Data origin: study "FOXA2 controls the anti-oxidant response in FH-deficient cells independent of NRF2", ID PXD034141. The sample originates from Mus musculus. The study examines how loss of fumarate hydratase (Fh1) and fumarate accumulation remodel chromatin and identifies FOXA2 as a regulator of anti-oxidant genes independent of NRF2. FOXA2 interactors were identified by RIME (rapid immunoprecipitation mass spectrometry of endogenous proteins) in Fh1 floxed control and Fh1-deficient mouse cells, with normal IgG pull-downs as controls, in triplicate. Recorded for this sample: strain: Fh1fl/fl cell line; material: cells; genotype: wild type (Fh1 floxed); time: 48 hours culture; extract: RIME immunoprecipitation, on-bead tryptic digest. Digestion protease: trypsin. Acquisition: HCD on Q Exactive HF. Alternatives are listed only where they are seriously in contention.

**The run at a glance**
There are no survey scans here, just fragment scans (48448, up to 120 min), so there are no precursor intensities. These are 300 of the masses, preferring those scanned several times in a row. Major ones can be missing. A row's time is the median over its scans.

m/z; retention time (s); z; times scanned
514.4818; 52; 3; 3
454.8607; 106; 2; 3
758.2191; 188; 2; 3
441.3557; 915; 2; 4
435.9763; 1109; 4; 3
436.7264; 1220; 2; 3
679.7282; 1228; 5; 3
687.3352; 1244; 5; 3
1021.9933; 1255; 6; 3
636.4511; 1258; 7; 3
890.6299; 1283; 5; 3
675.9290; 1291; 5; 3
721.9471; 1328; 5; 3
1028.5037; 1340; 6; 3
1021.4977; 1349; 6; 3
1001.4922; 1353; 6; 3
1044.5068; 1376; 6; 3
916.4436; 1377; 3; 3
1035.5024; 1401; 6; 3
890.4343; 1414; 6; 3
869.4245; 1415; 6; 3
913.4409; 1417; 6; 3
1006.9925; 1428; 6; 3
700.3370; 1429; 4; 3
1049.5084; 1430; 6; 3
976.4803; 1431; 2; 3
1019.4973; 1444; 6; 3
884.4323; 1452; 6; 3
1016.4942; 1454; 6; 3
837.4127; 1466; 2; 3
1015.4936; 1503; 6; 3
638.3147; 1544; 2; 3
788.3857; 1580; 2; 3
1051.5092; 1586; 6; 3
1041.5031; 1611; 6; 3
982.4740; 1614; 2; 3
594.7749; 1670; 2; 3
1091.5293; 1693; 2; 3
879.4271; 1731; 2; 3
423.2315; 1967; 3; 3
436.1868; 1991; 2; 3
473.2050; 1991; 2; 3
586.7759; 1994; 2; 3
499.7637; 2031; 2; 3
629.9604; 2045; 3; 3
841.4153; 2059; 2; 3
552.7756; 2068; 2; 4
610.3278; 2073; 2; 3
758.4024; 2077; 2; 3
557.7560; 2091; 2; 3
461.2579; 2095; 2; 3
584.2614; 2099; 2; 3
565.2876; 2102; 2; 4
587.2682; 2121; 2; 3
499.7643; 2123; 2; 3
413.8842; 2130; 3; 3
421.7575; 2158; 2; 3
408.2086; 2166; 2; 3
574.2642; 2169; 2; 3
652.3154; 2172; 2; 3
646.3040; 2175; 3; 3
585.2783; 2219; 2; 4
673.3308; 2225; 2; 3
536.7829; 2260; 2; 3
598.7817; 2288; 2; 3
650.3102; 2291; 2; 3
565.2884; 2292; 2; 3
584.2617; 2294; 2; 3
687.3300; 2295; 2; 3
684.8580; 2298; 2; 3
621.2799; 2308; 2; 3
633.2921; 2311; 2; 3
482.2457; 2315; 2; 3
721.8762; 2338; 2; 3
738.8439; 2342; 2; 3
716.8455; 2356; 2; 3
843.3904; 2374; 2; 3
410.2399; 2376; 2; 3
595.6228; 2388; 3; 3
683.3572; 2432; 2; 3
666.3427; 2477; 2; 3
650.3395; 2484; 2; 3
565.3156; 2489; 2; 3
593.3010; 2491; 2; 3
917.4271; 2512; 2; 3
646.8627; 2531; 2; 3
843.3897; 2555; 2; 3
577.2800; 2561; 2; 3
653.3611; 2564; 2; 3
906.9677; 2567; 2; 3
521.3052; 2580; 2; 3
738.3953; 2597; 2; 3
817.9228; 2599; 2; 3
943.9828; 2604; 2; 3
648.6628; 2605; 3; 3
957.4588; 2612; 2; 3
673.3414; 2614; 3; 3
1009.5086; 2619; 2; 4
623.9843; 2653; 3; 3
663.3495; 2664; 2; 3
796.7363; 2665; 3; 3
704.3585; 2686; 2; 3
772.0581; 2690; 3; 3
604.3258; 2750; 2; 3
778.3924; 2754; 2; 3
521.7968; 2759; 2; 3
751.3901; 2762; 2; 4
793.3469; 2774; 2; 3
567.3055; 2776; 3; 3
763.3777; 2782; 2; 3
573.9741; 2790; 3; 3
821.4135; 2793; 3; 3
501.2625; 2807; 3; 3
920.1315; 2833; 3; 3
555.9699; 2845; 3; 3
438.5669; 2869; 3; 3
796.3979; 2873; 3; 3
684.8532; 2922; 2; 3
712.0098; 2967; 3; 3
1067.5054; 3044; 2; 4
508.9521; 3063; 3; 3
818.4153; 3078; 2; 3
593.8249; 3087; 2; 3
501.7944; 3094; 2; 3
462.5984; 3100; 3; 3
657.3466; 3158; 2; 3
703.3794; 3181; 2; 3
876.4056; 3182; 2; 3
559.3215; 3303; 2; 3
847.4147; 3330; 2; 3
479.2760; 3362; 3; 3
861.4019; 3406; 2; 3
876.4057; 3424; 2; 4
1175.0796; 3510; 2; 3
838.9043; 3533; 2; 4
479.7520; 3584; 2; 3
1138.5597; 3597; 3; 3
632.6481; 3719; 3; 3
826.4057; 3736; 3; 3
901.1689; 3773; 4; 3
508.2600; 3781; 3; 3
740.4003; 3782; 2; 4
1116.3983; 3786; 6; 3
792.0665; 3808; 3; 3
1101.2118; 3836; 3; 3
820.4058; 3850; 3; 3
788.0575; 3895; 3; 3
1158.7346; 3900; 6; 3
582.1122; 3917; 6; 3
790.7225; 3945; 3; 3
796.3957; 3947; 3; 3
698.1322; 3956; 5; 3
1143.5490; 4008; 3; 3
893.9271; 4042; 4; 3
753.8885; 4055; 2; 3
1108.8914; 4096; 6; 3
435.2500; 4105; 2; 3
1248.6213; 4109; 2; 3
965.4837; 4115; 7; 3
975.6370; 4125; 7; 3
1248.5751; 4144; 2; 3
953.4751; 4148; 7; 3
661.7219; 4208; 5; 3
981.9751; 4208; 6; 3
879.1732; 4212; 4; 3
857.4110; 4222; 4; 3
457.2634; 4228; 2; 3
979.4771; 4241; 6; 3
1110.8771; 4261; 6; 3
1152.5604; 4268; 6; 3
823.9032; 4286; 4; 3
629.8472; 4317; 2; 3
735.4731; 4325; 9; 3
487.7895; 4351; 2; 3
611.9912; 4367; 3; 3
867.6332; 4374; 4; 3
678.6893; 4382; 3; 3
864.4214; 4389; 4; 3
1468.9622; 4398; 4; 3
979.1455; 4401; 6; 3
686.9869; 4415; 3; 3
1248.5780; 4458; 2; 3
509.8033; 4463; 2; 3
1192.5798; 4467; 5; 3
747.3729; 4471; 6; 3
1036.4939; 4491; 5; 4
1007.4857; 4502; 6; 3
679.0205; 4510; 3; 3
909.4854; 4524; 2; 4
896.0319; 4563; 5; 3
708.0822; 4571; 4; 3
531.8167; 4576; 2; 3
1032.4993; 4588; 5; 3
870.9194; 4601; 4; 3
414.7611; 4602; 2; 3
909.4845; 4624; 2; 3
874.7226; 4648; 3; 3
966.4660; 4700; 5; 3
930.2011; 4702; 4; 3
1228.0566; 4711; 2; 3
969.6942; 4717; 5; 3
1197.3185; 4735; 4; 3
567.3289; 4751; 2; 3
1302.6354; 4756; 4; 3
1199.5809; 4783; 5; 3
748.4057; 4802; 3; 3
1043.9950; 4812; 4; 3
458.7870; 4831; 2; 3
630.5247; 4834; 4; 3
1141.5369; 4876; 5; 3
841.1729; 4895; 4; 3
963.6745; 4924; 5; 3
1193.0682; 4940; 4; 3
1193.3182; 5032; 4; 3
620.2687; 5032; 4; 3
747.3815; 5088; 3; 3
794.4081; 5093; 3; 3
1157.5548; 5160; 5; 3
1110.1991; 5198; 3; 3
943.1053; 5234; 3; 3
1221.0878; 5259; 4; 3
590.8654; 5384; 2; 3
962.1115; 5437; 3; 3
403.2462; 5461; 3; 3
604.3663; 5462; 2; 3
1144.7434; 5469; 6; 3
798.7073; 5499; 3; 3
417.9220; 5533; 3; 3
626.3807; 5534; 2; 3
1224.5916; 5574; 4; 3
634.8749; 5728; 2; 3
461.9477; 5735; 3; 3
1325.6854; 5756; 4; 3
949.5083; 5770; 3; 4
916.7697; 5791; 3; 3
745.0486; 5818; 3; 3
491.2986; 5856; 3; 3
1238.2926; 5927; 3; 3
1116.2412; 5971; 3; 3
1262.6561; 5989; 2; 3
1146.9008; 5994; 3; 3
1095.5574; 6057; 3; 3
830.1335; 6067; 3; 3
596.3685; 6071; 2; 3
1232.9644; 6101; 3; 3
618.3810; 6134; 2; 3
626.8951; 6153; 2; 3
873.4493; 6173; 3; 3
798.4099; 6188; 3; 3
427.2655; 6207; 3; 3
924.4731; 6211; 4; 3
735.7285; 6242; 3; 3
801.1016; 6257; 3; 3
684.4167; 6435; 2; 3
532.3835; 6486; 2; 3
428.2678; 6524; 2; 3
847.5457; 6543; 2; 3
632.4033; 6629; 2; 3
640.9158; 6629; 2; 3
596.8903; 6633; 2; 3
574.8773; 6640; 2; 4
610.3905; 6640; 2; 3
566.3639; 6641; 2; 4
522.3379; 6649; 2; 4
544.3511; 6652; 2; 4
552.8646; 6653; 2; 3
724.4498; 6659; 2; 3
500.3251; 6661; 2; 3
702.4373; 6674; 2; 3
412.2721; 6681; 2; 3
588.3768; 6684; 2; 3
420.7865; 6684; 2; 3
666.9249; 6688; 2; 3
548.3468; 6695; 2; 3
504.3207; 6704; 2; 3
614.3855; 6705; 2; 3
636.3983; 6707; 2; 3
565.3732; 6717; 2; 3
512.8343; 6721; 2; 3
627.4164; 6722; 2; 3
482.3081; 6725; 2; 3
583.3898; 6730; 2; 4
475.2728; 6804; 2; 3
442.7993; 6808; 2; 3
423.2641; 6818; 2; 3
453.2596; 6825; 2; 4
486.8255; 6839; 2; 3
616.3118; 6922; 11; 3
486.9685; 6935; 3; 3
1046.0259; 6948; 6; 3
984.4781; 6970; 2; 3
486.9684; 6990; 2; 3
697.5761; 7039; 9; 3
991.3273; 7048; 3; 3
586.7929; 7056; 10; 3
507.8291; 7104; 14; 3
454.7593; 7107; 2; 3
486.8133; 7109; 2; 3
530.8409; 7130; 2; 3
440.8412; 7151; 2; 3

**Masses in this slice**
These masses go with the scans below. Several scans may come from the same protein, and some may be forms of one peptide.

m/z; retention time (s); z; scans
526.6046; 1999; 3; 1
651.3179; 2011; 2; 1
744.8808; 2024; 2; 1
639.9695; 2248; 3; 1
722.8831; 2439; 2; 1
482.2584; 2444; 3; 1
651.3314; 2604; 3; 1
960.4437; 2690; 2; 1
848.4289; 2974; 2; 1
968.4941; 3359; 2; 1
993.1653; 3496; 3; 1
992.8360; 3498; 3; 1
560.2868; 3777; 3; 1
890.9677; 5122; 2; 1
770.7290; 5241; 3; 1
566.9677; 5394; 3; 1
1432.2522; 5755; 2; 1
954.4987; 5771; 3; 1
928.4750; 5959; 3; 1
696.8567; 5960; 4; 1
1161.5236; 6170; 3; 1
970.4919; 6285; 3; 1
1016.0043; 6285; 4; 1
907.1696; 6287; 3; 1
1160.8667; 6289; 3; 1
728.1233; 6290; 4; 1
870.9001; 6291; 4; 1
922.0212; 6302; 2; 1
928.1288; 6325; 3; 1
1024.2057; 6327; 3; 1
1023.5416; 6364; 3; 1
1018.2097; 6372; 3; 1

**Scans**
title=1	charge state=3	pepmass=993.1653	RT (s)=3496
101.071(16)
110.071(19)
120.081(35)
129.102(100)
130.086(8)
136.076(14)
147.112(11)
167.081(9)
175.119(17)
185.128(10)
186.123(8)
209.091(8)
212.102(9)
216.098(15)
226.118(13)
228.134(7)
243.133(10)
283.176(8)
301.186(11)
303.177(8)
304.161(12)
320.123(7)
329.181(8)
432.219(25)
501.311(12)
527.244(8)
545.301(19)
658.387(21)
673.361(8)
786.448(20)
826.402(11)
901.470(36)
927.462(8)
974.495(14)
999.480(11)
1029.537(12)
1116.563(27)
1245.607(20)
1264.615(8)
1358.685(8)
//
Putative IDs:
* LASSEGFQKPSASLSQLESQN[+0.9840]QLLQER selected as M+1 | 0.80
Assignments:
m/z 901.470: y7
m/z 120.081: imm F
m/z 1116.563: y9
m/z 432.219: y3
m/z 658.387: y5
m/z 1245.607: y10
m/z 786.448: y6
m/z 545.301: y4
m/z 175.119: y1
m/z 101.071: imm Q
m/z 216.098: internal SQ
m/z 974.495: b19++
m/z 1029.537: y8
m/z 304.161: y2
m/z 185.128: b2
m/z 243.133: internal LE
m/z 1264.615: b24-NH3++
m/z 329.181: internal LSQ
m/z 527.244: b6-H2O
m/z 1358.685: y11

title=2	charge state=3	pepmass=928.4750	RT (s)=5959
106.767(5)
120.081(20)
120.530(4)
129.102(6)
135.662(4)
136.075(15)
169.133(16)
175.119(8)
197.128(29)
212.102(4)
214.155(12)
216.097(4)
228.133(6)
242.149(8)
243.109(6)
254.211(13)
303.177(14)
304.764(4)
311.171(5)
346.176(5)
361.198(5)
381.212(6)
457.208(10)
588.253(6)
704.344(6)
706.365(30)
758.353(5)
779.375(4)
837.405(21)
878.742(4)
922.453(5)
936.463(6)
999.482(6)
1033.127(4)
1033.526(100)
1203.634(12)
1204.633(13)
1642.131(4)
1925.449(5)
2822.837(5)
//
Putative IDs:
* QLTMMVAFTTITNQGLPVMPTFWR | 0.90
Assignments:
m/z 1033.526: y8
m/z 706.365: y5
m/z 197.128: internal PV
m/z 837.405: y6
m/z 120.081: imm F
m/z 169.133: internal PV-CO
m/z 1204.633: y10 M+1
m/z 214.155: a2
m/z 1203.634: y10
m/z 457.208: b4-NH3
m/z 242.149: b2
m/z 175.119: y1
m/z 704.344: b6
m/z 243.109: internal NQ
m/z 588.253: b5-NH3
m/z 922.453: b8
m/z 758.353: b7-NH3
m/z 346.176: internal LTM
m/z 361.198: y2
m/z 216.097: internal TN

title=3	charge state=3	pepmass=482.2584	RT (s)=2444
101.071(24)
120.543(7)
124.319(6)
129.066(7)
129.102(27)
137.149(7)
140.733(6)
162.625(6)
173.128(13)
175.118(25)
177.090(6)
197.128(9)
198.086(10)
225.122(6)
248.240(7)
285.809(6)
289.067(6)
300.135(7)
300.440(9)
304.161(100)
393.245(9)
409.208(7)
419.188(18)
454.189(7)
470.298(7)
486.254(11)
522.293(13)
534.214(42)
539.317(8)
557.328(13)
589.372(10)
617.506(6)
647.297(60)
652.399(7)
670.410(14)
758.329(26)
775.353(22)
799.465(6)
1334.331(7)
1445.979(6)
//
Putative IDs:
* VKELSIQIDDER | 0.98
Assignments:
m/z 304.161: y2
m/z 647.297: y5
m/z 534.214: y4
m/z 758.329: y6-NH3
m/z 175.118: y1
m/z 101.071: imm Q
m/z 775.353: y6
m/z 419.188: y3
m/z 670.410: b6
m/z 557.328: b5
m/z 539.317: b5-H2O
m/z 470.298: b4
m/z 652.399: b6-H2O

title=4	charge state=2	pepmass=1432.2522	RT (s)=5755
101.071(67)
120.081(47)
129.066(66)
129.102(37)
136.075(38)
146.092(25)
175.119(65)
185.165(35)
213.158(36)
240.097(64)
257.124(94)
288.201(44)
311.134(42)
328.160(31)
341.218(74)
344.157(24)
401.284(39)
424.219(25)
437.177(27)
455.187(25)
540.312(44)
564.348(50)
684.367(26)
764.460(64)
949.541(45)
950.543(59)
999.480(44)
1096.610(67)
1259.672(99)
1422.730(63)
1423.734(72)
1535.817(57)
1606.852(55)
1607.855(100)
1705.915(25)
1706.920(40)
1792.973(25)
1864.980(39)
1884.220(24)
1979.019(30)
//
Putative IDs:
* LVQQAGSQADASVALYYFNASLYLLR selected as M+2 | 0.95
Assignments:
m/z 1607.855: y13 M+1
m/z 1259.672: y10
m/z 257.124: internal QQ
m/z 341.218: b3
m/z 1423.734: y11 M+1
m/z 1096.610: y9
m/z 101.071: imm Q
m/z 129.066: internal AG
m/z 175.119: y1
m/z 764.460: y6
m/z 1422.730: y11
m/z 950.543: y8 M+1
m/z 1535.817: y12
m/z 1606.852: y13
m/z 564.348: y4
m/z 120.081: imm F
m/z 949.541: y8
m/z 288.201: y2
m/z 540.312: b5
m/z 1706.920: y14 M+1
m/z 401.284: y3
m/z 136.075: imm Y
m/z 213.158: b2
m/z 185.165: a2
m/z 328.160: internal QQA
m/z 1979.019: y17
m/z 684.367: b7
m/z 1705.915: y14
m/z 344.157: internal QAGS

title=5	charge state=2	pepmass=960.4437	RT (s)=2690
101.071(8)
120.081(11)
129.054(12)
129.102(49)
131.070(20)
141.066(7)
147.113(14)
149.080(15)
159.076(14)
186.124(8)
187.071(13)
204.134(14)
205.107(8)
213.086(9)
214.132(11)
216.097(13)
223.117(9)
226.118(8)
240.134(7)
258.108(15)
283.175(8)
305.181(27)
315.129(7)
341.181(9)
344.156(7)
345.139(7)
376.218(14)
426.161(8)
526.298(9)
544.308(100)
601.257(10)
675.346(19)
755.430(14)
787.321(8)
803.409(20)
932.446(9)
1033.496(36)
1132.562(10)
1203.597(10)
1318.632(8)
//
Putative IDs:
* N[+0.9840]AASQQDAVTEGAMPAATGK selected as M+1 | 0.90
Assignments:
m/z 544.308: y6
m/z 129.102: y1-H2O
m/z 1033.496: y11
m/z 305.181: y3
m/z 803.409: y9
m/z 675.346: y7
m/z 258.108: b3
m/z 147.113: y1
m/z 376.218: y4
m/z 204.134: y2
m/z 159.076: a2
m/z 187.071: b2
m/z 216.097: internal SQ
m/z 1132.562: y12
m/z 601.257: b6
m/z 1203.597: y13
m/z 341.181: internal PAAT
m/z 932.446: y10
m/z 526.298: y6-H2O
m/z 101.071: imm Q
m/z 186.124: y2-H2O
m/z 787.321: b8
m/z 1318.632: y14
m/z 240.134: internal PAA
m/z 345.139: b4
m/z 344.156: internal SQQ
m/z 315.129: internal QDA

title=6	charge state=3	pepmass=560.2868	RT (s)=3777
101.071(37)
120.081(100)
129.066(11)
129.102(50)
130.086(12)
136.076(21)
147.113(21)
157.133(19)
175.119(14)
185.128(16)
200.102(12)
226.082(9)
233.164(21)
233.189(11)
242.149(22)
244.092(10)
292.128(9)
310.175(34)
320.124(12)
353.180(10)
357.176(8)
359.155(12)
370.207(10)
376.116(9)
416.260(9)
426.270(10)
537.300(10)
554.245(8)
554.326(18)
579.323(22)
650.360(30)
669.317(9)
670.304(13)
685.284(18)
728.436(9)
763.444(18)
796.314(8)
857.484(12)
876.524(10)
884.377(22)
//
Putative IDs:
* LALQQLQAQMEDYK | 0.99
Assignments:
m/z 129.102: y1-H2O
m/z 101.071: imm Q
m/z 310.175: y2
m/z 884.377: y7
m/z 136.076: imm Y
m/z 147.113: y1
m/z 157.133: a2
m/z 685.284: y5
m/z 554.326: b5
m/z 185.128: b2
m/z 130.086: y1-NH3
m/z 537.300: b5-NH3
m/z 370.207: internal LQQ
m/z 426.270: b4
m/z 376.116: internal MED
m/z 796.314: y6-NH3
m/z 554.245: y4

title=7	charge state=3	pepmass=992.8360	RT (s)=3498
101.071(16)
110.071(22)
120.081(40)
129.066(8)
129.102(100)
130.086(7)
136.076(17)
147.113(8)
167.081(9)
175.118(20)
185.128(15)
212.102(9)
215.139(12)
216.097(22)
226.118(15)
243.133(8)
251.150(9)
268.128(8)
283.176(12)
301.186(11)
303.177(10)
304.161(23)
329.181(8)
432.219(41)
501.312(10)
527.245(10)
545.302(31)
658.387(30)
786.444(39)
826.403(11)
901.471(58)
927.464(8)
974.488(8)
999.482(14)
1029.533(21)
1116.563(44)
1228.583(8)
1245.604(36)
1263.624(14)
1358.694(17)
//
Putative IDs:
* LASSEGFQKPSASLSQLESQN[+0.9840]QLLQER | 0.85
Assignments:
m/z 901.471: y7
m/z 1116.563: y9
m/z 432.219: y3
m/z 120.081: imm F
m/z 786.444: y6
m/z 1245.604: y10
m/z 545.302: y4
m/z 658.387: y5
m/z 304.161: y2
m/z 216.097: internal SQ
m/z 1029.533: y8
m/z 175.118: y1
m/z 1358.694: y11
m/z 101.071: imm Q
m/z 185.128: b2
m/z 215.139: internal LE-CO
m/z 527.245: b6-H2O
m/z 243.133: internal LE
m/z 329.181: internal LSQ
m/z 974.488: b19++
m/z 1228.583: y10-NH3

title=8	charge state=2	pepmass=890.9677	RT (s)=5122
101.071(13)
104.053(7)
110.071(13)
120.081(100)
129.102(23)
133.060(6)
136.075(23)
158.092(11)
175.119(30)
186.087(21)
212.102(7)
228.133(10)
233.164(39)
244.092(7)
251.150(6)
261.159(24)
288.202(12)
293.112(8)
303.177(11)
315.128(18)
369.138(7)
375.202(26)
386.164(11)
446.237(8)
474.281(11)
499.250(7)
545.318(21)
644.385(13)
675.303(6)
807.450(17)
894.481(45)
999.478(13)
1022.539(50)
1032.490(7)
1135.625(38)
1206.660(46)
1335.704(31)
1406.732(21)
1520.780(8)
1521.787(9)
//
Putative IDs:
* FLNAEALQSYVAWLR | 0.99
Assignments:
m/z 120.081: imm F
m/z 1022.539: y8
m/z 1206.660: y10
m/z 894.481: y7
m/z 233.164: a2
m/z 1135.625: y9
m/z 1335.704: y11
m/z 175.119: y1
m/z 375.202: b3
m/z 261.159: b2
m/z 136.075: imm Y
m/z 545.318: y4
m/z 186.087: internal NA
m/z 1406.732: y12
m/z 315.128: internal NAE
m/z 807.450: y6
m/z 644.385: y5
m/z 101.071: imm Q
m/z 288.202: y2
m/z 386.164: internal NAEA
m/z 158.092: y1-NH3
m/z 474.281: y3
m/z 228.133: internal LN
m/z 1521.787: y13 M+1
m/z 1520.780: y13
m/z 446.237: b4

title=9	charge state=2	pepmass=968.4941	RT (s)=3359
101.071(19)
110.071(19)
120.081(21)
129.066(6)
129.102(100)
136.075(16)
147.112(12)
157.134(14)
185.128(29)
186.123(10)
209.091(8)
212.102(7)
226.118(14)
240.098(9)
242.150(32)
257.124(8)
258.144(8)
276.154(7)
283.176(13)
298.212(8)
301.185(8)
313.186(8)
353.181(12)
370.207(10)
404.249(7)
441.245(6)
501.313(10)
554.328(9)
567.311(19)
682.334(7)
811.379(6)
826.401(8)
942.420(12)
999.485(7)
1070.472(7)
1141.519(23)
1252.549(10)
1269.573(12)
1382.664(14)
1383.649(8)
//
Relative to scan 6, this peptide measures about 257.14 Da heavier. Recurring here: that scan's b2, b5 and y1. Moved by the same mass: that scan's y2 to 567.311 (y4 here), y4 to 811.379 (y6 here), y5 to 942.420 (y7 here), y7 to 1141.519 (y9 here).
Putative IDs:
* LALQQLQAQMEDYKEK | 0.99
Assignments:
m/z 129.102: y1-H2O
m/z 185.128: b2
m/z 1141.519: y9
m/z 567.311: y4
m/z 101.071: imm Q
m/z 136.075: imm Y
m/z 1382.664: y11
m/z 157.134: a2
m/z 1269.573: y10
m/z 942.420: y7
m/z 147.112: y1
m/z 1252.549: y10-NH3
m/z 370.207: internal LQQ
m/z 554.328: b5
m/z 258.144: y2-H2O
m/z 298.212: b3
m/z 313.186: internal ALQ
m/z 404.249: y3
m/z 276.154: y2
m/z 1070.472: y8
m/z 682.334: y5
m/z 441.245: internal ALQQ
m/z 811.379: y6

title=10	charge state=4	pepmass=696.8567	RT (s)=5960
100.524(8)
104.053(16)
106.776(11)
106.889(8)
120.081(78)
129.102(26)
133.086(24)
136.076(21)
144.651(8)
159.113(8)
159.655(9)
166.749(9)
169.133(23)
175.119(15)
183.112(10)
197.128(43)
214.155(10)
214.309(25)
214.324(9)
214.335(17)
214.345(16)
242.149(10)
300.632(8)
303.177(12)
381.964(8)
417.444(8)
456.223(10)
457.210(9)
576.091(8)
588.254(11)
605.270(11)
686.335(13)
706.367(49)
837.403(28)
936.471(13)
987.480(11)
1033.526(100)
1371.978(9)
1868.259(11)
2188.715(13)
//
Putative IDs:
* QLTMMVAFTTITNQGLPVMPTFWR selected as M+1 | 0.80
* QLTMMVAFTTITN[+0.9840]QGLPVMPTFWR | 0.05
Assignments for the first candidate:
m/z 1033.526: y8
m/z 120.081: imm F
m/z 706.367: y5
m/z 197.128: internal PV
m/z 837.403: y6
m/z 169.133: internal PV-CO
m/z 104.053: imm M
m/z 175.119: y1
m/z 686.335: b6-H2O
m/z 936.471: y7
m/z 588.254: b5-NH3
m/z 605.270: b5
m/z 242.149: b2
m/z 214.155: a2
m/z 456.223: b4-H2O
m/z 457.210: b4-NH3

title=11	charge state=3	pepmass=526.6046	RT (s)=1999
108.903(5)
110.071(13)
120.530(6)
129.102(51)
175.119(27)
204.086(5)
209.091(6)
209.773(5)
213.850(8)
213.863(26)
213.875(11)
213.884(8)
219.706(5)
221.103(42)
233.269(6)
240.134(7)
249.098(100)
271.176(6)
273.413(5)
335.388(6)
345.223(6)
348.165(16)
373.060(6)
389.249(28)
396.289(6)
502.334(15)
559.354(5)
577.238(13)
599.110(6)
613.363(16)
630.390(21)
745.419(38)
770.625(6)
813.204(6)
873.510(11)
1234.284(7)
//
Putative IDs:
* [-17.0265]-QHVNDQKDQLTLR | 0.99
Assignments:
m/z 249.098: b2
m/z 221.103: a2
m/z 745.419: y6
m/z 389.249: y3
m/z 175.119: y1
m/z 630.390: y5
m/z 348.165: b3
m/z 613.363: y5-NH3
m/z 502.334: y4
m/z 110.071: imm H
m/z 577.238: b5
m/z 873.510: y7
m/z 271.176: y2-NH3

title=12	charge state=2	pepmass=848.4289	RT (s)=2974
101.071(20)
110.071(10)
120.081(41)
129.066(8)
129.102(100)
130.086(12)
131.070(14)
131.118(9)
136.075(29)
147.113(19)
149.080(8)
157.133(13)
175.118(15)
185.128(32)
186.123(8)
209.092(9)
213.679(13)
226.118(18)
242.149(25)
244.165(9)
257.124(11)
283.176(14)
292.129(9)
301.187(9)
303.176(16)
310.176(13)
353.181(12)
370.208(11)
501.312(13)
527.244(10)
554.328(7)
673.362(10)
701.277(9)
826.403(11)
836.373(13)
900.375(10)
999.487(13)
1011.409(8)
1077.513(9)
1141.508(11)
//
Putative IDs:
* LALQQLQAQM[+15.9949]EDYK selected as M+1 | 0.90
Assignments:
m/z 129.102: y1-H2O
m/z 185.128: b2
m/z 136.075: imm Y
m/z 101.071: imm Q
m/z 147.113: y1
m/z 157.133: a2
m/z 836.373: y7-CH4SO
m/z 310.176: y2
m/z 130.086: y1-NH3
m/z 370.208: internal LQQ
m/z 1141.508: y9
m/z 900.375: y7
m/z 701.277: y5
m/z 1077.513: y9-CH4SO
m/z 1011.409: y8-NH3
m/z 554.328: b5

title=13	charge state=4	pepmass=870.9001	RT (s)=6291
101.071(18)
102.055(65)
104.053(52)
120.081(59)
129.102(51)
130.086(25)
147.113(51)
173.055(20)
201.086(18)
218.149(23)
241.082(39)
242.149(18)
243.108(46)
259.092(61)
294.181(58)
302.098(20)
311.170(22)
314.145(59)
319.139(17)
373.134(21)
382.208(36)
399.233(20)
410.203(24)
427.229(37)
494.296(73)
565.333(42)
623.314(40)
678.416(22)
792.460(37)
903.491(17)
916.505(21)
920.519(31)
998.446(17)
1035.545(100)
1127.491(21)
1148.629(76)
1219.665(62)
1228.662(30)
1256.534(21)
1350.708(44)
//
Putative IDs:
* AGNALGGVDNEEEEELGDEAMMALDQNLASLFK | 0.99
Assignments:
m/z 1035.545: y9
m/z 1148.629: y10
m/z 494.296: y4
m/z 102.055: imm E
m/z 1219.665: y11
m/z 259.092: internal EE
m/z 120.081: imm F
m/z 314.145: b4
m/z 294.181: y2
m/z 104.053: imm M
m/z 147.113: y1
m/z 129.102: y1-H2O
m/z 243.108: b3
m/z 1350.708: y12
m/z 565.333: y5
m/z 623.314: b8-NH3
m/z 241.082: internal EE-H2O
m/z 427.229: b5
m/z 792.460: y7
m/z 920.519: y8
m/z 130.086: y1-NH3
m/z 410.203: b5-NH3
m/z 678.416: y6
m/z 373.134: internal NEE
m/z 1256.534: b13
m/z 1127.491: b12
m/z 399.233: a5
m/z 302.098: internal GDE
m/z 173.055: internal GD
m/z 201.086: internal EA
m/z 242.149: internal ALG
m/z 101.071: a2
m/z 903.491: y8-NH3
m/z 998.446: b11

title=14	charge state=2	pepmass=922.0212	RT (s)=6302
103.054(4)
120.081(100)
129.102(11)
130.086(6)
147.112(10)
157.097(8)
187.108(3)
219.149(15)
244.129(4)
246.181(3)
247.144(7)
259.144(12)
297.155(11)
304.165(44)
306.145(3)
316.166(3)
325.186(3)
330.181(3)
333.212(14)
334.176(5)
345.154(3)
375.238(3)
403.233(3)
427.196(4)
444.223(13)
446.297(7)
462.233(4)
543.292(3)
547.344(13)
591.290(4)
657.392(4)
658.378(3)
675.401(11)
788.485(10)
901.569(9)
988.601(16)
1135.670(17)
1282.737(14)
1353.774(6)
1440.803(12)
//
Putative IDs:
* GVFVSAFFSLLQTLSVK | 0.99
Assignments:
m/z 120.081: imm F
m/z 304.165: b3
m/z 1135.670: y10
m/z 988.601: y9
m/z 219.149: internal VF-CO
m/z 1282.737: y11
m/z 333.212: y3
m/z 547.344: y5
m/z 1440.803: y13
m/z 675.401: y6
m/z 129.102: a2
m/z 147.112: y1
m/z 788.485: y7
m/z 901.569: y8
m/z 157.097: b2
m/z 247.144: internal VF
m/z 446.297: y4
m/z 1353.774: y12
m/z 130.086: y1-NH3
m/z 334.176: internal FVS
m/z 657.392: y6-H2O
m/z 316.166: internal FVS-H2O
m/z 403.233: b4
m/z 187.108: internal VS
m/z 658.378: y6-NH3
m/z 246.181: y2
m/z 306.145: internal SAF
m/z 375.238: a4
m/z 543.292: b6-H2O

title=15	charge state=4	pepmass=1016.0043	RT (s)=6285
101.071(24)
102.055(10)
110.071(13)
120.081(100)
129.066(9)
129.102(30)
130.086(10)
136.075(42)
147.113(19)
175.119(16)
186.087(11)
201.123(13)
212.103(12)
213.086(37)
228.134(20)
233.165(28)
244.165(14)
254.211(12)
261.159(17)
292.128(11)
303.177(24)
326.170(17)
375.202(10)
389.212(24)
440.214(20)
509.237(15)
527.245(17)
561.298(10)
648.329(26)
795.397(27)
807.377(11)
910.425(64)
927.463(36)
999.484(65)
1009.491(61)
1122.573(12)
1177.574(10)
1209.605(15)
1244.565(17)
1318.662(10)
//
Putative IDs:
* FLNAEALQSYVAWLRDM[+15.9949]FLQPDLNSLVDFSTANQK | 0.90
Assignments:
m/z 120.081: imm F
m/z 910.425: y8
m/z 1009.491: y9
m/z 136.075: imm Y
m/z 213.086: internal PD
m/z 129.102: y1-H2O
m/z 233.165: a2
m/z 795.397: y7
m/z 648.329: y6
m/z 101.071: imm Q
m/z 389.212: y3
m/z 228.134: internal LN
m/z 440.214: internal PDLN
m/z 147.113: y1
m/z 527.245: internal PDLNS
m/z 326.170: internal PDL
m/z 261.159: b2
m/z 1209.605: y11
m/z 201.123: internal SL
m/z 1122.573: y10
m/z 186.087: internal NA
m/z 561.298: y5
m/z 102.055: imm E
m/z 375.202: b3
m/z 130.086: y1-NH3

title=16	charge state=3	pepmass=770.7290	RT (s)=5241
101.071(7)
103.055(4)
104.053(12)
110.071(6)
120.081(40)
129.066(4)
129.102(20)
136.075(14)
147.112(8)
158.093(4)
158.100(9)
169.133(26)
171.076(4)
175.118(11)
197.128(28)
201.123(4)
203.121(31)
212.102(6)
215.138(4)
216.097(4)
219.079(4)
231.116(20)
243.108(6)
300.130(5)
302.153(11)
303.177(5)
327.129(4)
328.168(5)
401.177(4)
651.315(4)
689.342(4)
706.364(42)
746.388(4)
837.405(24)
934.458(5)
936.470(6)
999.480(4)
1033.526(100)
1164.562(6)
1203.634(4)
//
Compared with scan 2, the neutral mass is about 473.24 Da lighter. Recurring here: scan 2's y1, y5, y6, y8 and y10.
Putative IDs:
* MVAFTTITNQGLPVMPTFWR | 0.99
Assignments:
m/z 1033.526: y8
m/z 706.364: y5
m/z 120.081: imm F
m/z 203.121: a2
m/z 197.128: internal PV
m/z 169.133: internal PV-CO
m/z 837.405: y6
m/z 231.116: b2
m/z 104.053: imm M
m/z 302.153: b3
m/z 175.118: y1
m/z 101.071: imm Q
m/z 936.470: y7
m/z 243.108: internal NQ
m/z 1164.562: b11
m/z 328.168: internal PVM
m/z 300.130: internal NQG
m/z 216.097: internal TN
m/z 746.388: b7-H2O
m/z 215.138: internal TI
m/z 651.315: b6
m/z 689.342: y5-NH3
m/z 401.177: internal TNQG
m/z 158.093: y1-NH3
m/z 1203.634: y10

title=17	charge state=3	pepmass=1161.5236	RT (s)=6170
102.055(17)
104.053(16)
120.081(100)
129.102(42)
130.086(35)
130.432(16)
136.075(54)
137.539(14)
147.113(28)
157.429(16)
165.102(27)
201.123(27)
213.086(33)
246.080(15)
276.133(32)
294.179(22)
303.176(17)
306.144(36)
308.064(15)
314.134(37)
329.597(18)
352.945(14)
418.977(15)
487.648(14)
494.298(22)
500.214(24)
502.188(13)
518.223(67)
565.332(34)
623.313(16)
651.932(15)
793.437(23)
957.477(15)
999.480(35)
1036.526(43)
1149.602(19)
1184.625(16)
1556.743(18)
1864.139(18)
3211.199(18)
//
Putative IDs:
* AGNALGGVDNEEEEELGDEAMMALDQN[+0.9840]LASLFK selected as M+1 | 0.35
* AGN[+0.9840]ALGGVDNEEEEELGDEAMMALDQN[+0.9840]LASLFK | 0.15
* AGNALGGVDN[+0.9840]EEEEELGDEAMMALDQN[+0.9840]LASLFK | 0.05
Assignments for the first candidate:
m/z 120.081: imm F
m/z 1036.526: y9
m/z 129.102: y1-H2O
m/z 130.086: y1-NH3
m/z 565.332: y5
m/z 147.113: y1
m/z 793.437: y7
m/z 294.179: y2
m/z 494.298: y4
m/z 1149.602: y10
m/z 102.055: imm E
m/z 623.313: b8-NH3
m/z 104.053: imm M

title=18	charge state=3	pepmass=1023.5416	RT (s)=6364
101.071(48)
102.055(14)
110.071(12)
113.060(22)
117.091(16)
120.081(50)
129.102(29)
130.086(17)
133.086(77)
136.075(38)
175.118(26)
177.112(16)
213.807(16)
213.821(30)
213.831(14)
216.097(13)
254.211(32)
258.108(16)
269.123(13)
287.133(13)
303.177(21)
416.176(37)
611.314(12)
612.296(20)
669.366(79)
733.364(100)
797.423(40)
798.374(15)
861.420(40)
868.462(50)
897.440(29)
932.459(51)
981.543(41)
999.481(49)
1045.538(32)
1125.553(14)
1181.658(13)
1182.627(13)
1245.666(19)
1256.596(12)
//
Putative IDs:
* ASQEPVWVEVMVEILLSLLAQPSNLM[+15.9949]R | 0.99
Assignments:
m/z 733.364: y6
m/z 669.366: y6-CH4SO
m/z 932.459: y8
m/z 868.462: y8-CH4SO
m/z 101.071: imm Q
m/z 981.543: y9-CH4SO
m/z 861.420: y7
m/z 797.423: y7-CH4SO
m/z 416.176: b4
m/z 1045.538: y9
m/z 897.440: b8
m/z 175.118: y1
m/z 612.296: b6
m/z 1245.666: y11
m/z 798.374: b7
m/z 102.055: imm E
m/z 1125.553: b10
m/z 287.133: b3
m/z 1181.658: y11-CH4SO
m/z 269.123: b3-H2O
m/z 611.314: internal PVWVE
m/z 1256.596: b11

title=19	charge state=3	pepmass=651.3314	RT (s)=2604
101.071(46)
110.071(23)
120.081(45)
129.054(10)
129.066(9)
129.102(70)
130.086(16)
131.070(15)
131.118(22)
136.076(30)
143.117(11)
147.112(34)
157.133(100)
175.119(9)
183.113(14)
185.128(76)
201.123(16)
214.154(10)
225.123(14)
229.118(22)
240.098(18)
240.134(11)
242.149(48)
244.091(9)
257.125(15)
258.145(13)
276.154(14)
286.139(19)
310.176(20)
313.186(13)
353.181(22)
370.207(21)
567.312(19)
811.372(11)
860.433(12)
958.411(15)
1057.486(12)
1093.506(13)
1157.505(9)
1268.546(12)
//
Compared with scan 9, the neutral mass is about 16.00 Da heavier. Recurring here: scan 9's b2, y1, y2, y4 and y6. Moved by the same mass: scan 9's y7 to 958.411, y9 to 1157.505.
Putative IDs:
* LALQQLQAQM[+15.9949]EDYKEK | 0.90
Assignments:
m/z 157.133: a2
m/z 185.128: b2
m/z 129.102: y1-H2O
m/z 101.071: imm Q
m/z 147.112: y1
m/z 136.076: imm Y
m/z 370.207: internal LQQ
m/z 567.312: y4
m/z 130.086: y1-NH3
m/z 958.411: y7
m/z 276.154: y2
m/z 313.186: internal ALQ
m/z 1093.506: y9-CH4SO
m/z 258.145: y2-H2O
m/z 1268.546: y10-NH3
m/z 811.372: y6
m/z 1157.505: y9

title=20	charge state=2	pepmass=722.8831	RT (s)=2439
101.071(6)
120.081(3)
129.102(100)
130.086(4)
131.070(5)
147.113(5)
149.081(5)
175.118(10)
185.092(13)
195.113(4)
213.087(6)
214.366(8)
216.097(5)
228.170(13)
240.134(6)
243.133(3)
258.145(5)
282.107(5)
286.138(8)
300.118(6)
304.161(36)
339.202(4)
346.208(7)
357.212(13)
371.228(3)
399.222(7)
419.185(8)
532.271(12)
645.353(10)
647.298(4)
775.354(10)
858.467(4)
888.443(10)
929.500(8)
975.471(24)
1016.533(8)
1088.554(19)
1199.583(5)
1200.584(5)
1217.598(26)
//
The same neutral mass as scan 3, in a different charge state and at about the same time. The peaks in common include that scan's y1, y2, y3, y5 and y6.
Putative IDs:
* VKELSIQIDDER | 0.98
Assignments:
m/z 304.161: y2
m/z 1217.598: y10
m/z 975.471: y8
m/z 1088.554: y9
m/z 357.212: b3
m/z 228.170: b2
m/z 775.354: y6
m/z 175.118: y1
m/z 888.443: y7
m/z 419.185: y3
m/z 240.134: internal KE-H2O
m/z 101.071: imm Q
m/z 1200.584: y10-H2O M+1
m/z 1199.583: y10-H2O
m/z 258.145: internal KE
m/z 339.202: b3-H2O
m/z 647.298: y5
m/z 371.228: internal KEL
m/z 243.133: internal EL

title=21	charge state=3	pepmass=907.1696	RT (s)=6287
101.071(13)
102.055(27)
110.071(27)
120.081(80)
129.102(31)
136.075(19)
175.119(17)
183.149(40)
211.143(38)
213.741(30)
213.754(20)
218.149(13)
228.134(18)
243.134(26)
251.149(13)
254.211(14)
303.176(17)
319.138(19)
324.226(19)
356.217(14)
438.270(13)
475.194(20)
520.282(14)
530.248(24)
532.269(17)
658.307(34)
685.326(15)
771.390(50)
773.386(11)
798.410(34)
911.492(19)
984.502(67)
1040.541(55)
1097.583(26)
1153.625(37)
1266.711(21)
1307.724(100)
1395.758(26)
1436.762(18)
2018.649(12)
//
Putative IDs:
* QPEHPLILELLEPLLNVIQHSMR | 0.90
Assignments:
m/z 1307.724: y11
m/z 984.502: y8
m/z 1040.541: b9-NH3
m/z 771.390: y6
m/z 183.149: internal PL-CO
m/z 211.143: internal PL
m/z 1153.625: b10-NH3
m/z 798.410: b7-NH3
m/z 658.307: y5
m/z 110.071: imm H
m/z 102.055: imm E
m/z 243.134: internal LE
m/z 1395.758: b12-NH3
m/z 1097.583: y9
m/z 530.248: y4
m/z 1266.711: b11-NH3
m/z 475.194: b4-NH3
m/z 324.226: internal PLI
m/z 911.492: b8-NH3
m/z 1436.762: y12
m/z 228.134: internal LN
m/z 175.119: y1
m/z 685.326: b6-NH3
m/z 520.282: b9-H2O++
m/z 356.217: internal ILE
m/z 101.071: a1
m/z 438.270: internal PLLN

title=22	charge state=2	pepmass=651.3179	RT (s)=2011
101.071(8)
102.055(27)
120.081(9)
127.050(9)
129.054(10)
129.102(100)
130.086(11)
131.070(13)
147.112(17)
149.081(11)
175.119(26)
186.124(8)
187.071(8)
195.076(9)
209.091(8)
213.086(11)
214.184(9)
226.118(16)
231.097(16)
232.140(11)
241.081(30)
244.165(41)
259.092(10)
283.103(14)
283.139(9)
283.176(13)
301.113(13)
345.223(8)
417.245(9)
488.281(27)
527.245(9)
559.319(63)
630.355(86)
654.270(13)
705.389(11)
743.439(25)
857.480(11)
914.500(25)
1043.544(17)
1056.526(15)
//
Putative IDs:
* EEEGNLAAAK[+114.0317]R | 0.90
Assignments:
m/z 630.355: y5
m/z 559.319: y4
m/z 241.081: b2-H2O
m/z 102.055: a1
m/z 488.281: y3
m/z 175.119: y1
m/z 743.439: y6
m/z 914.500: y8
m/z 1043.544: y9
m/z 231.097: a2
m/z 283.103: internal EGN-H2O
m/z 654.270: b6-H2O
m/z 301.113: internal EGN
m/z 857.480: y7
m/z 259.092: b2
m/z 417.245: y2
m/z 187.071: internal EG

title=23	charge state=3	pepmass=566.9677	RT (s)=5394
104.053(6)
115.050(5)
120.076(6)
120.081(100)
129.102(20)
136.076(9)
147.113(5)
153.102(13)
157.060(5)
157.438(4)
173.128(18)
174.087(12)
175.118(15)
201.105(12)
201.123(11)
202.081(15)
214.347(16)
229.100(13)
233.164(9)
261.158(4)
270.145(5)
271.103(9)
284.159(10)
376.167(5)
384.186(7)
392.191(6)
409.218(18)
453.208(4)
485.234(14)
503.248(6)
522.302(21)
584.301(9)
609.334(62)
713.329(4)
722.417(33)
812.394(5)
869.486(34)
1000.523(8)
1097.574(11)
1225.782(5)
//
Putative IDs:
* NSSLTVPMFLSLFSR | 0.99
Assignments:
m/z 120.081: imm F
m/z 609.334: y5
m/z 869.486: y7
m/z 722.417: y6
m/z 522.302: y4
m/z 409.218: y3
m/z 173.128: internal SL-CO
m/z 175.118: y1
m/z 202.081: b2
m/z 485.234: b5-H2O
m/z 229.100: internal PM
m/z 174.087: a2
m/z 201.105: internal PM-CO
m/z 1097.574: y9
m/z 201.123: internal SL
m/z 584.301: b6-H2O
m/z 233.164: internal FL-CO
m/z 271.103: b3-H2O
m/z 1000.523: y8
m/z 384.186: b4-H2O
m/z 104.053: imm M
m/z 392.191: y3-NH3
m/z 503.248: b5
m/z 812.394: b8-H2O
m/z 376.167: internal PMF
m/z 261.158: internal FL

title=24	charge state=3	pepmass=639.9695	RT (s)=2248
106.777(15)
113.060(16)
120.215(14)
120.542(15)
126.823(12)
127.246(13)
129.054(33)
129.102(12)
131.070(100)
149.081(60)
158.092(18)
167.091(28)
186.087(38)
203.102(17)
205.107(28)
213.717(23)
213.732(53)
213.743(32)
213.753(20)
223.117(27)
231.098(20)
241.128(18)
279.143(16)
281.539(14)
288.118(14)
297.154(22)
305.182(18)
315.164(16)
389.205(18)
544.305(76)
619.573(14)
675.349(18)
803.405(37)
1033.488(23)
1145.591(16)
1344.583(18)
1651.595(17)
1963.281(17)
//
Putative IDs:
* NAASQQDAVTEGAMPAATGK | 0.90
Assignments:
m/z 544.305: y6
m/z 186.087: b2
m/z 803.405: y9
m/z 1033.488: y11
m/z 158.092: a2
m/z 675.349: y7
m/z 305.182: y3
m/z 288.118: internal TEG
m/z 129.102: y1-H2O

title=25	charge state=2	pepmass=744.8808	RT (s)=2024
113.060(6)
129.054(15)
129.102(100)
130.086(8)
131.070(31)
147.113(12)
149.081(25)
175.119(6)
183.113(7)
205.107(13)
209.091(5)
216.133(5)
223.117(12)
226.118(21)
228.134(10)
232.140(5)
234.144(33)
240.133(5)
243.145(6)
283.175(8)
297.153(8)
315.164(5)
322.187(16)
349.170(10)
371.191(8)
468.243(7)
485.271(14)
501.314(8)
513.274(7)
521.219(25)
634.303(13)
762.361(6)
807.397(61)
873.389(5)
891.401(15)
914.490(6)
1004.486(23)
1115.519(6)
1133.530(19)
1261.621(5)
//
Putative IDs:
* LNKELEQIGDDSK | 0.99
Assignments:
m/z 129.102: y1-H2O
m/z 234.144: y2
m/z 521.219: y5
m/z 1004.486: y9
m/z 1133.530: y10
m/z 891.401: y8
m/z 485.271: b4
m/z 634.303: y6
m/z 147.113: y1
m/z 228.134: b2
m/z 349.170: y3
m/z 371.191: internal LEQ
m/z 130.086: y1-NH3
m/z 468.243: b4-NH3
m/z 1115.519: y10-H2O
m/z 762.361: y7
m/z 873.389: y8-H2O
m/z 1261.621: y11
m/z 216.133: y2-H2O

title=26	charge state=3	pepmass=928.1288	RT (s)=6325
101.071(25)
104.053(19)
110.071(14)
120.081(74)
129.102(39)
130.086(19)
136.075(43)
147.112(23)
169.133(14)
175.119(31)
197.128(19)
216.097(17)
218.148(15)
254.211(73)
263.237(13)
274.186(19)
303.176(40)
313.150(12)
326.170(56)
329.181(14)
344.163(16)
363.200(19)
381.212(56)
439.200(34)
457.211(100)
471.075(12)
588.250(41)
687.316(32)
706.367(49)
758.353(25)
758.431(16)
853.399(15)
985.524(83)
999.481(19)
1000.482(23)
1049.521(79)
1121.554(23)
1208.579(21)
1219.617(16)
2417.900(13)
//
Putative IDs:
* [-17.0265]-QLTMMVAFTTITNQGLPVM[+15.9949]PTFWR | 0.90
Assignments:
m/z 457.211: b4
m/z 985.524: y8-CH4SO
m/z 1049.521: y8
m/z 120.081: imm F
m/z 326.170: b3
m/z 706.367: y5
m/z 588.250: b5
m/z 439.200: b4-H2O
m/z 687.316: b6
m/z 175.119: y1
m/z 758.353: b7
m/z 101.071: imm Q
m/z 197.128: a2
m/z 104.053: imm M
m/z 216.097: internal TN
m/z 1219.617: y10
m/z 344.163: internal PVM[+15.9949]
m/z 853.399: y6
m/z 329.181: internal ITN

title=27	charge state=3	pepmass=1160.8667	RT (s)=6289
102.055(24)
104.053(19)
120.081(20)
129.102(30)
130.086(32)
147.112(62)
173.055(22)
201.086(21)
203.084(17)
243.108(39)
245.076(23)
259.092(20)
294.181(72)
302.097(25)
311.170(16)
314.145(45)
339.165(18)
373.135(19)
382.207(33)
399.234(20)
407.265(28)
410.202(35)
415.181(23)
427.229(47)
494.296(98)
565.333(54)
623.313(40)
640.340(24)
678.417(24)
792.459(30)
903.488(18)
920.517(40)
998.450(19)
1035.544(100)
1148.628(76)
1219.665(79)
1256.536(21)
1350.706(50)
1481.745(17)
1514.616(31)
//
Same neutral mass as scan 13, at another charge and at about the same time. The peaks in common include scan 13's y5, y6, y7, y8, y9, y10, y11 and y12.
Putative IDs:
* AGNALGGVDNEEEEELGDEAMMALDQNLASLFK | 0.99
Assignments:
m/z 1035.544: y9
m/z 494.296: y4
m/z 1219.665: y11
m/z 1148.628: y10
m/z 294.181: y2
m/z 147.112: y1
m/z 565.333: y5
m/z 1350.706: y12
m/z 427.229: b5
m/z 314.145: b4
m/z 623.313: b8-NH3
m/z 920.517: y8
m/z 243.108: b3
m/z 410.202: b5-NH3
m/z 130.086: y1-NH3
m/z 1514.616: b15
m/z 792.459: y7
m/z 129.102: y1-H2O
m/z 407.265: y3
m/z 302.097: internal GDE
m/z 640.340: b8
m/z 678.417: y6
m/z 102.055: imm E
m/z 245.076: internal DE
m/z 415.181: internal ELGD
m/z 173.055: internal GD
m/z 201.086: internal EA
m/z 1256.536: b13
m/z 259.092: internal EE
m/z 120.081: imm F
m/z 399.234: a5
m/z 104.053: imm M
m/z 373.135: internal NEE
m/z 998.450: b11
m/z 903.488: y8-NH3
m/z 203.084: internal AM
m/z 1481.745: y13

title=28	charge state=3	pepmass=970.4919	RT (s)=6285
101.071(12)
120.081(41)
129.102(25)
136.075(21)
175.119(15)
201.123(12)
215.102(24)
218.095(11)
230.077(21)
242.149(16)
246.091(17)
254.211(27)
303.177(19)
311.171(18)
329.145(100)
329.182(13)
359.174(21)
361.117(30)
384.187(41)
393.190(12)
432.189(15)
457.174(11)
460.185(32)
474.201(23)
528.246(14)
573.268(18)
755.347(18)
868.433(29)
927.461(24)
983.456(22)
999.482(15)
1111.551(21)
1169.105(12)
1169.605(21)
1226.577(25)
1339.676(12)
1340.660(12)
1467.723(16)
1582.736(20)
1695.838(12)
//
Putative IDs:
* VDNMIIQSISLLDQLDKDINTFSMR | 0.99
Assignments:
m/z 329.145: b3
m/z 120.081: imm F
m/z 460.185: b4
m/z 361.117: internal DNM
m/z 868.433: y7
m/z 1226.577: y10
m/z 215.102: b2
m/z 474.201: internal DNMI
m/z 983.456: y8
m/z 230.077: internal DN
m/z 359.174: internal NMI
m/z 1169.605: y20++ M+1
m/z 1111.551: y9
m/z 1582.736: y13
m/z 755.347: y6
m/z 573.268: b5
m/z 311.171: internal IQS-H2O
m/z 246.091: internal NM
m/z 1467.723: y12
m/z 242.149: internal IQ
m/z 175.119: y1
m/z 432.189: a4
m/z 329.182: internal IQS
m/z 393.190: y3
m/z 1695.838: y14
m/z 1339.676: y11
m/z 1169.105: y20++
m/z 101.071: imm Q
m/z 201.123: internal SI
m/z 218.095: internal NM-CO

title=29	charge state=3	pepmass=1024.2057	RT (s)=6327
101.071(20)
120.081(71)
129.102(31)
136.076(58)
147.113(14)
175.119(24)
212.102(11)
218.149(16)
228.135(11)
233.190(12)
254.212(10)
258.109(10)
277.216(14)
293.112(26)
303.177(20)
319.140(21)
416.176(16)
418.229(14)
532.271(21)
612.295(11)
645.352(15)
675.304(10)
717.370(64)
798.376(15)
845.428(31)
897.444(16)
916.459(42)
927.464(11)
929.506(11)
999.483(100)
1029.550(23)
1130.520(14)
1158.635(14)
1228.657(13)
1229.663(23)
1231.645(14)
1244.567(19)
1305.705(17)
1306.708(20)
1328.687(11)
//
Putative IDs:
* ASQEPVWVEVM[+15.9949]VEILLSLLAQPSNLMR selected as M+2 | 0.90
Assignments:
m/z 717.370: y6
m/z 916.459: y8
m/z 845.428: y7
m/z 175.119: y1
m/z 1229.663: y11
m/z 1029.550: y9
m/z 101.071: imm Q
m/z 897.444: b8
m/z 416.176: b4
m/z 798.376: b7
m/z 612.295: b6

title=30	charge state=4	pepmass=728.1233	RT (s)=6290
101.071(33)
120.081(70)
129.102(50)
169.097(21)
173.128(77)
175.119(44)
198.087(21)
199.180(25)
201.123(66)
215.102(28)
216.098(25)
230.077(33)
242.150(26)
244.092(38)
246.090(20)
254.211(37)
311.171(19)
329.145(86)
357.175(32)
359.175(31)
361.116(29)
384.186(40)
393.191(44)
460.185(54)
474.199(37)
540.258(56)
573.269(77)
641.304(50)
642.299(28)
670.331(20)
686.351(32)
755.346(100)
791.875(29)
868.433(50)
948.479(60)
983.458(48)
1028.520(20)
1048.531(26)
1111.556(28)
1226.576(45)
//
Same neutral mass as scan 28, in a different charge state and at about the same time. The peaks in common include scan 28's b5, y1, y3, y6, y7, y8, y9 and y10.
Putative IDs:
* VDNMIIQSISLLDQLDKDINTFSMR | 0.99
Assignments:
m/z 755.346: y6
m/z 329.145: b3
m/z 573.269: b5
m/z 173.128: internal SI-CO
m/z 120.081: imm F
m/z 201.123: internal SI
m/z 948.479: y16++
m/z 540.258: y4
m/z 460.185: b4
m/z 868.433: y7
m/z 641.304: y5
m/z 983.458: y8
m/z 1226.576: y10
m/z 393.191: y3
m/z 175.119: y1
m/z 244.092: internal DQ
m/z 474.199: internal DNMI
m/z 101.071: imm Q
m/z 230.077: internal DN
m/z 686.351: b6
m/z 357.175: internal LDQ
m/z 359.175: internal NMI
m/z 361.116: internal DNM
m/z 791.875: y13++
m/z 215.102: b2
m/z 1111.556: y9
m/z 242.150: internal IQ
m/z 1048.531: y18++
m/z 216.098: internal QS
m/z 198.087: internal QS-H2O
m/z 670.331: y11++
m/z 246.090: internal NM

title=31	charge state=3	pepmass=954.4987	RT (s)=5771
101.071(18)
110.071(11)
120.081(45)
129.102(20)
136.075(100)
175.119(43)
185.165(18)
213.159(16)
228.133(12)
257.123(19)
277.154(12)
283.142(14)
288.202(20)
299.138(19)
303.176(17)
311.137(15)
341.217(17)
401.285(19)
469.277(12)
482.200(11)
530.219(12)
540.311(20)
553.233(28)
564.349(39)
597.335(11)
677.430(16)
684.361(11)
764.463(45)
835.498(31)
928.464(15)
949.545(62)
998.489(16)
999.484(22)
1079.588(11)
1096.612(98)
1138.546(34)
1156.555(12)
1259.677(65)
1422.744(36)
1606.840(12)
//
Putative IDs:
* LVQQAGSQADASVALYYFNASLYLLR | 0.99
Assignments:
m/z 136.075: imm Y
m/z 1096.612: y9
m/z 1259.677: y10
m/z 949.545: y8
m/z 764.463: y6
m/z 120.081: imm F
m/z 175.119: y1
m/z 564.349: y4
m/z 1422.744: y11
m/z 1138.546: b12-H2O
m/z 835.498: y7
m/z 288.202: y2
m/z 540.311: b5
m/z 257.123: internal QQ
m/z 401.285: y3
m/z 185.165: a2
m/z 101.071: imm Q
m/z 341.217: b3
m/z 998.489: b10
m/z 677.430: y5
m/z 213.159: b2
m/z 311.137: internal YF
m/z 283.142: internal YF-CO
m/z 469.277: b4
m/z 277.154: internal LY
m/z 1606.840: y13
m/z 1156.555: b12
m/z 228.133: internal VQ
m/z 1079.588: y9-NH3
m/z 684.361: b7
m/z 597.335: b6

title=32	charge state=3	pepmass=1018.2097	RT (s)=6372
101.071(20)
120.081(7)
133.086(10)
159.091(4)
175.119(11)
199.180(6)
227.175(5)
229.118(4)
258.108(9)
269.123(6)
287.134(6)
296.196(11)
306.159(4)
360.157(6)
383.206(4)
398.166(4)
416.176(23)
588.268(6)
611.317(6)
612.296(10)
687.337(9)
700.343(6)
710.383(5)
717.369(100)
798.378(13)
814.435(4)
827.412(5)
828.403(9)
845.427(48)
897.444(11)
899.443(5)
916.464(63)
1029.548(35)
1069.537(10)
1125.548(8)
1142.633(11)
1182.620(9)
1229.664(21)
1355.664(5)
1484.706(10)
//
Relative to scan 18, the neutral mass is about 16.00 Da lighter. Shared peaks include scan 18's b3, b4, b6, b7, b8, b10 and y1. Shifted by that mass: that scan's y6 to 717.369, y7 to 845.427, y8 to 916.464, y9 to 1029.548, y11 to 1229.664.
Putative IDs:
* ASQEPVWVEVMVEILLSLLAQPSNLMR | 0.99
Assignments:
m/z 717.369: y6
m/z 916.464: y8
m/z 845.427: y7
m/z 1029.548: y9
m/z 416.176: b4
m/z 1229.664: y11
m/z 101.071: imm Q
m/z 798.378: b7
m/z 897.444: b8
m/z 175.119: y1
m/z 1142.633: y10
m/z 612.296: b6
m/z 1484.706: b13
m/z 258.108: internal QE
m/z 828.403: y7-NH3
m/z 1125.548: b10
m/z 360.157: internal EVM
m/z 700.343: y6-NH3
m/z 611.317: internal PVWVE
m/z 287.134: b3
m/z 269.123: b3-H2O
m/z 199.180: internal IL-CO
m/z 227.175: internal IL
m/z 899.443: y8-NH3
m/z 827.412: y7-H2O
m/z 1355.664: b12
m/z 710.383: internal PVWVEV
m/z 159.091: imm W
m/z 306.159: y2
m/z 398.166: b4-H2O
m/z 229.118: internal VE
m/z 383.206: internal PVW

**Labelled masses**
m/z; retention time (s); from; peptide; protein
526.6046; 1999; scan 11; [-17.0265]-QHVNDQKDQLTLR; Cgn
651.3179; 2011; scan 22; EEEGNLAAAK[+114.0317]R; Cgn
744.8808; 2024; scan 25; LNKELEQIGDDSK; Cgn
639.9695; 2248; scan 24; NAASQQDAVTEGAMPAATGK; Mybbp1a
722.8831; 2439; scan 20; VKELSIQIDDER; Cgn
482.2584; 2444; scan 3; VKELSIQIDDER; Cgn
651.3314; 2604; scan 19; LALQQLQAQM[+15.9949]EDYKEK; Cgn
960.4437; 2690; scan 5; N[+0.9840]AASQQDAVTEGAMPAATGK selected as M+1; Mybbp1a
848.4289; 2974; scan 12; LALQQLQAQM[+15.9949]EDYK selected as M+1; Cgn
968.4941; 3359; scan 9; LALQQLQAQMEDYKEK; Cgn
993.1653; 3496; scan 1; LASSEGFQKPSASLSQLESQN[+0.9840]QLLQER selected as M+1 (uncertain); Cgn, if the peptide is right
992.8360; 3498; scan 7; LASSEGFQKPSASLSQLESQN[+0.9840]QLLQER; Cgn
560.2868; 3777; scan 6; LALQQLQAQMEDYK; Cgn
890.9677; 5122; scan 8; FLNAEALQSYVAWLR; Mybbp1a
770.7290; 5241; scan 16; MVAFTTITNQGLPVMPTFWR; Mybbp1a
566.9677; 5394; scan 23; NSSLTVPMFLSLFSR; Mybbp1a
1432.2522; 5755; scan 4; LVQQAGSQADASVALYYFNASLYLLR selected as M+2; Mybbp1a
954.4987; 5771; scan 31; LVQQAGSQADASVALYYFNASLYLLR; Mybbp1a
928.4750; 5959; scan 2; QLTMMVAFTTITNQGLPVMPTFWR; Mybbp1a
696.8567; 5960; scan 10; QLTMMVAFTTITNQGLPVMPTFWR selected as M+1 (uncertain); Mybbp1a
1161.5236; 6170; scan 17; AGNALGGVDNEEEEELGDEAMMALDQN[+0.9840]LASLFK selected as M+1 (only a guess); Mybbp1a, if the peptide is right
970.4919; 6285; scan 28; VDNMIIQSISLLDQLDKDINTFSMR; Nop56
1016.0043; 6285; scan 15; FLNAEALQSYVAWLRDM[+15.9949]FLQPDLNSLVDFSTANQK; Mybbp1a
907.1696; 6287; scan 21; QPEHPLILELLEPLLNVIQHSMR; Mybbp1a
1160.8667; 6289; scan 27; AGNALGGVDNEEEEELGDEAMMALDQNLASLFK; Mybbp1a
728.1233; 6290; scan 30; VDNMIIQSISLLDQLDKDINTFSMR; Nop56
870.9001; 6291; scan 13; AGNALGGVDNEEEEELGDEAMMALDQNLASLFK; Mybbp1a
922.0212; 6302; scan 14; GVFVSAFFSLLQTLSVK; Mybbp1a
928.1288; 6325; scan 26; [-17.0265]-QLTMMVAFTTITNQGLPVM[+15.9949]PTFWR; Mybbp1a
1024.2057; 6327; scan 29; ASQEPVWVEVM[+15.9949]VEILLSLLAQPSNLMR selected as M+2; Mybbp1a
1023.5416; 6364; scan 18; ASQEPVWVEVMVEILLSLLAQPSNLM[+15.9949]R; Mybbp1a
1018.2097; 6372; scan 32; ASQEPVWVEVMVEILLSLLAQPSNLMR; Mybbp1a

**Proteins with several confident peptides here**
- Scans 2, 4, 5, 8, 10, 13, 14, 15, 16, 18, 21, 23, 24, 26, 27, 29, 31 and 32: 11 peptides of Myb-binding protein 1A (Mybbp1a, Q7TPV4). These scans cover residues 368-391, 395-429, 509-525, 639-665, 765-797, 838-860, 907-932, 985-999 and 1195-1214 of its 1344 residues. Scan 17 may belong here too.
- Scans 3, 6, 7, 9, 11, 12, 19, 20, 22 and 25: 7 peptides of Cingulin (Cgn, P59242). These scans cover residues 774-784, 842-870, 1022-1048 and 1070-1094 of its 1191 residues. Scan 1 may belong here too.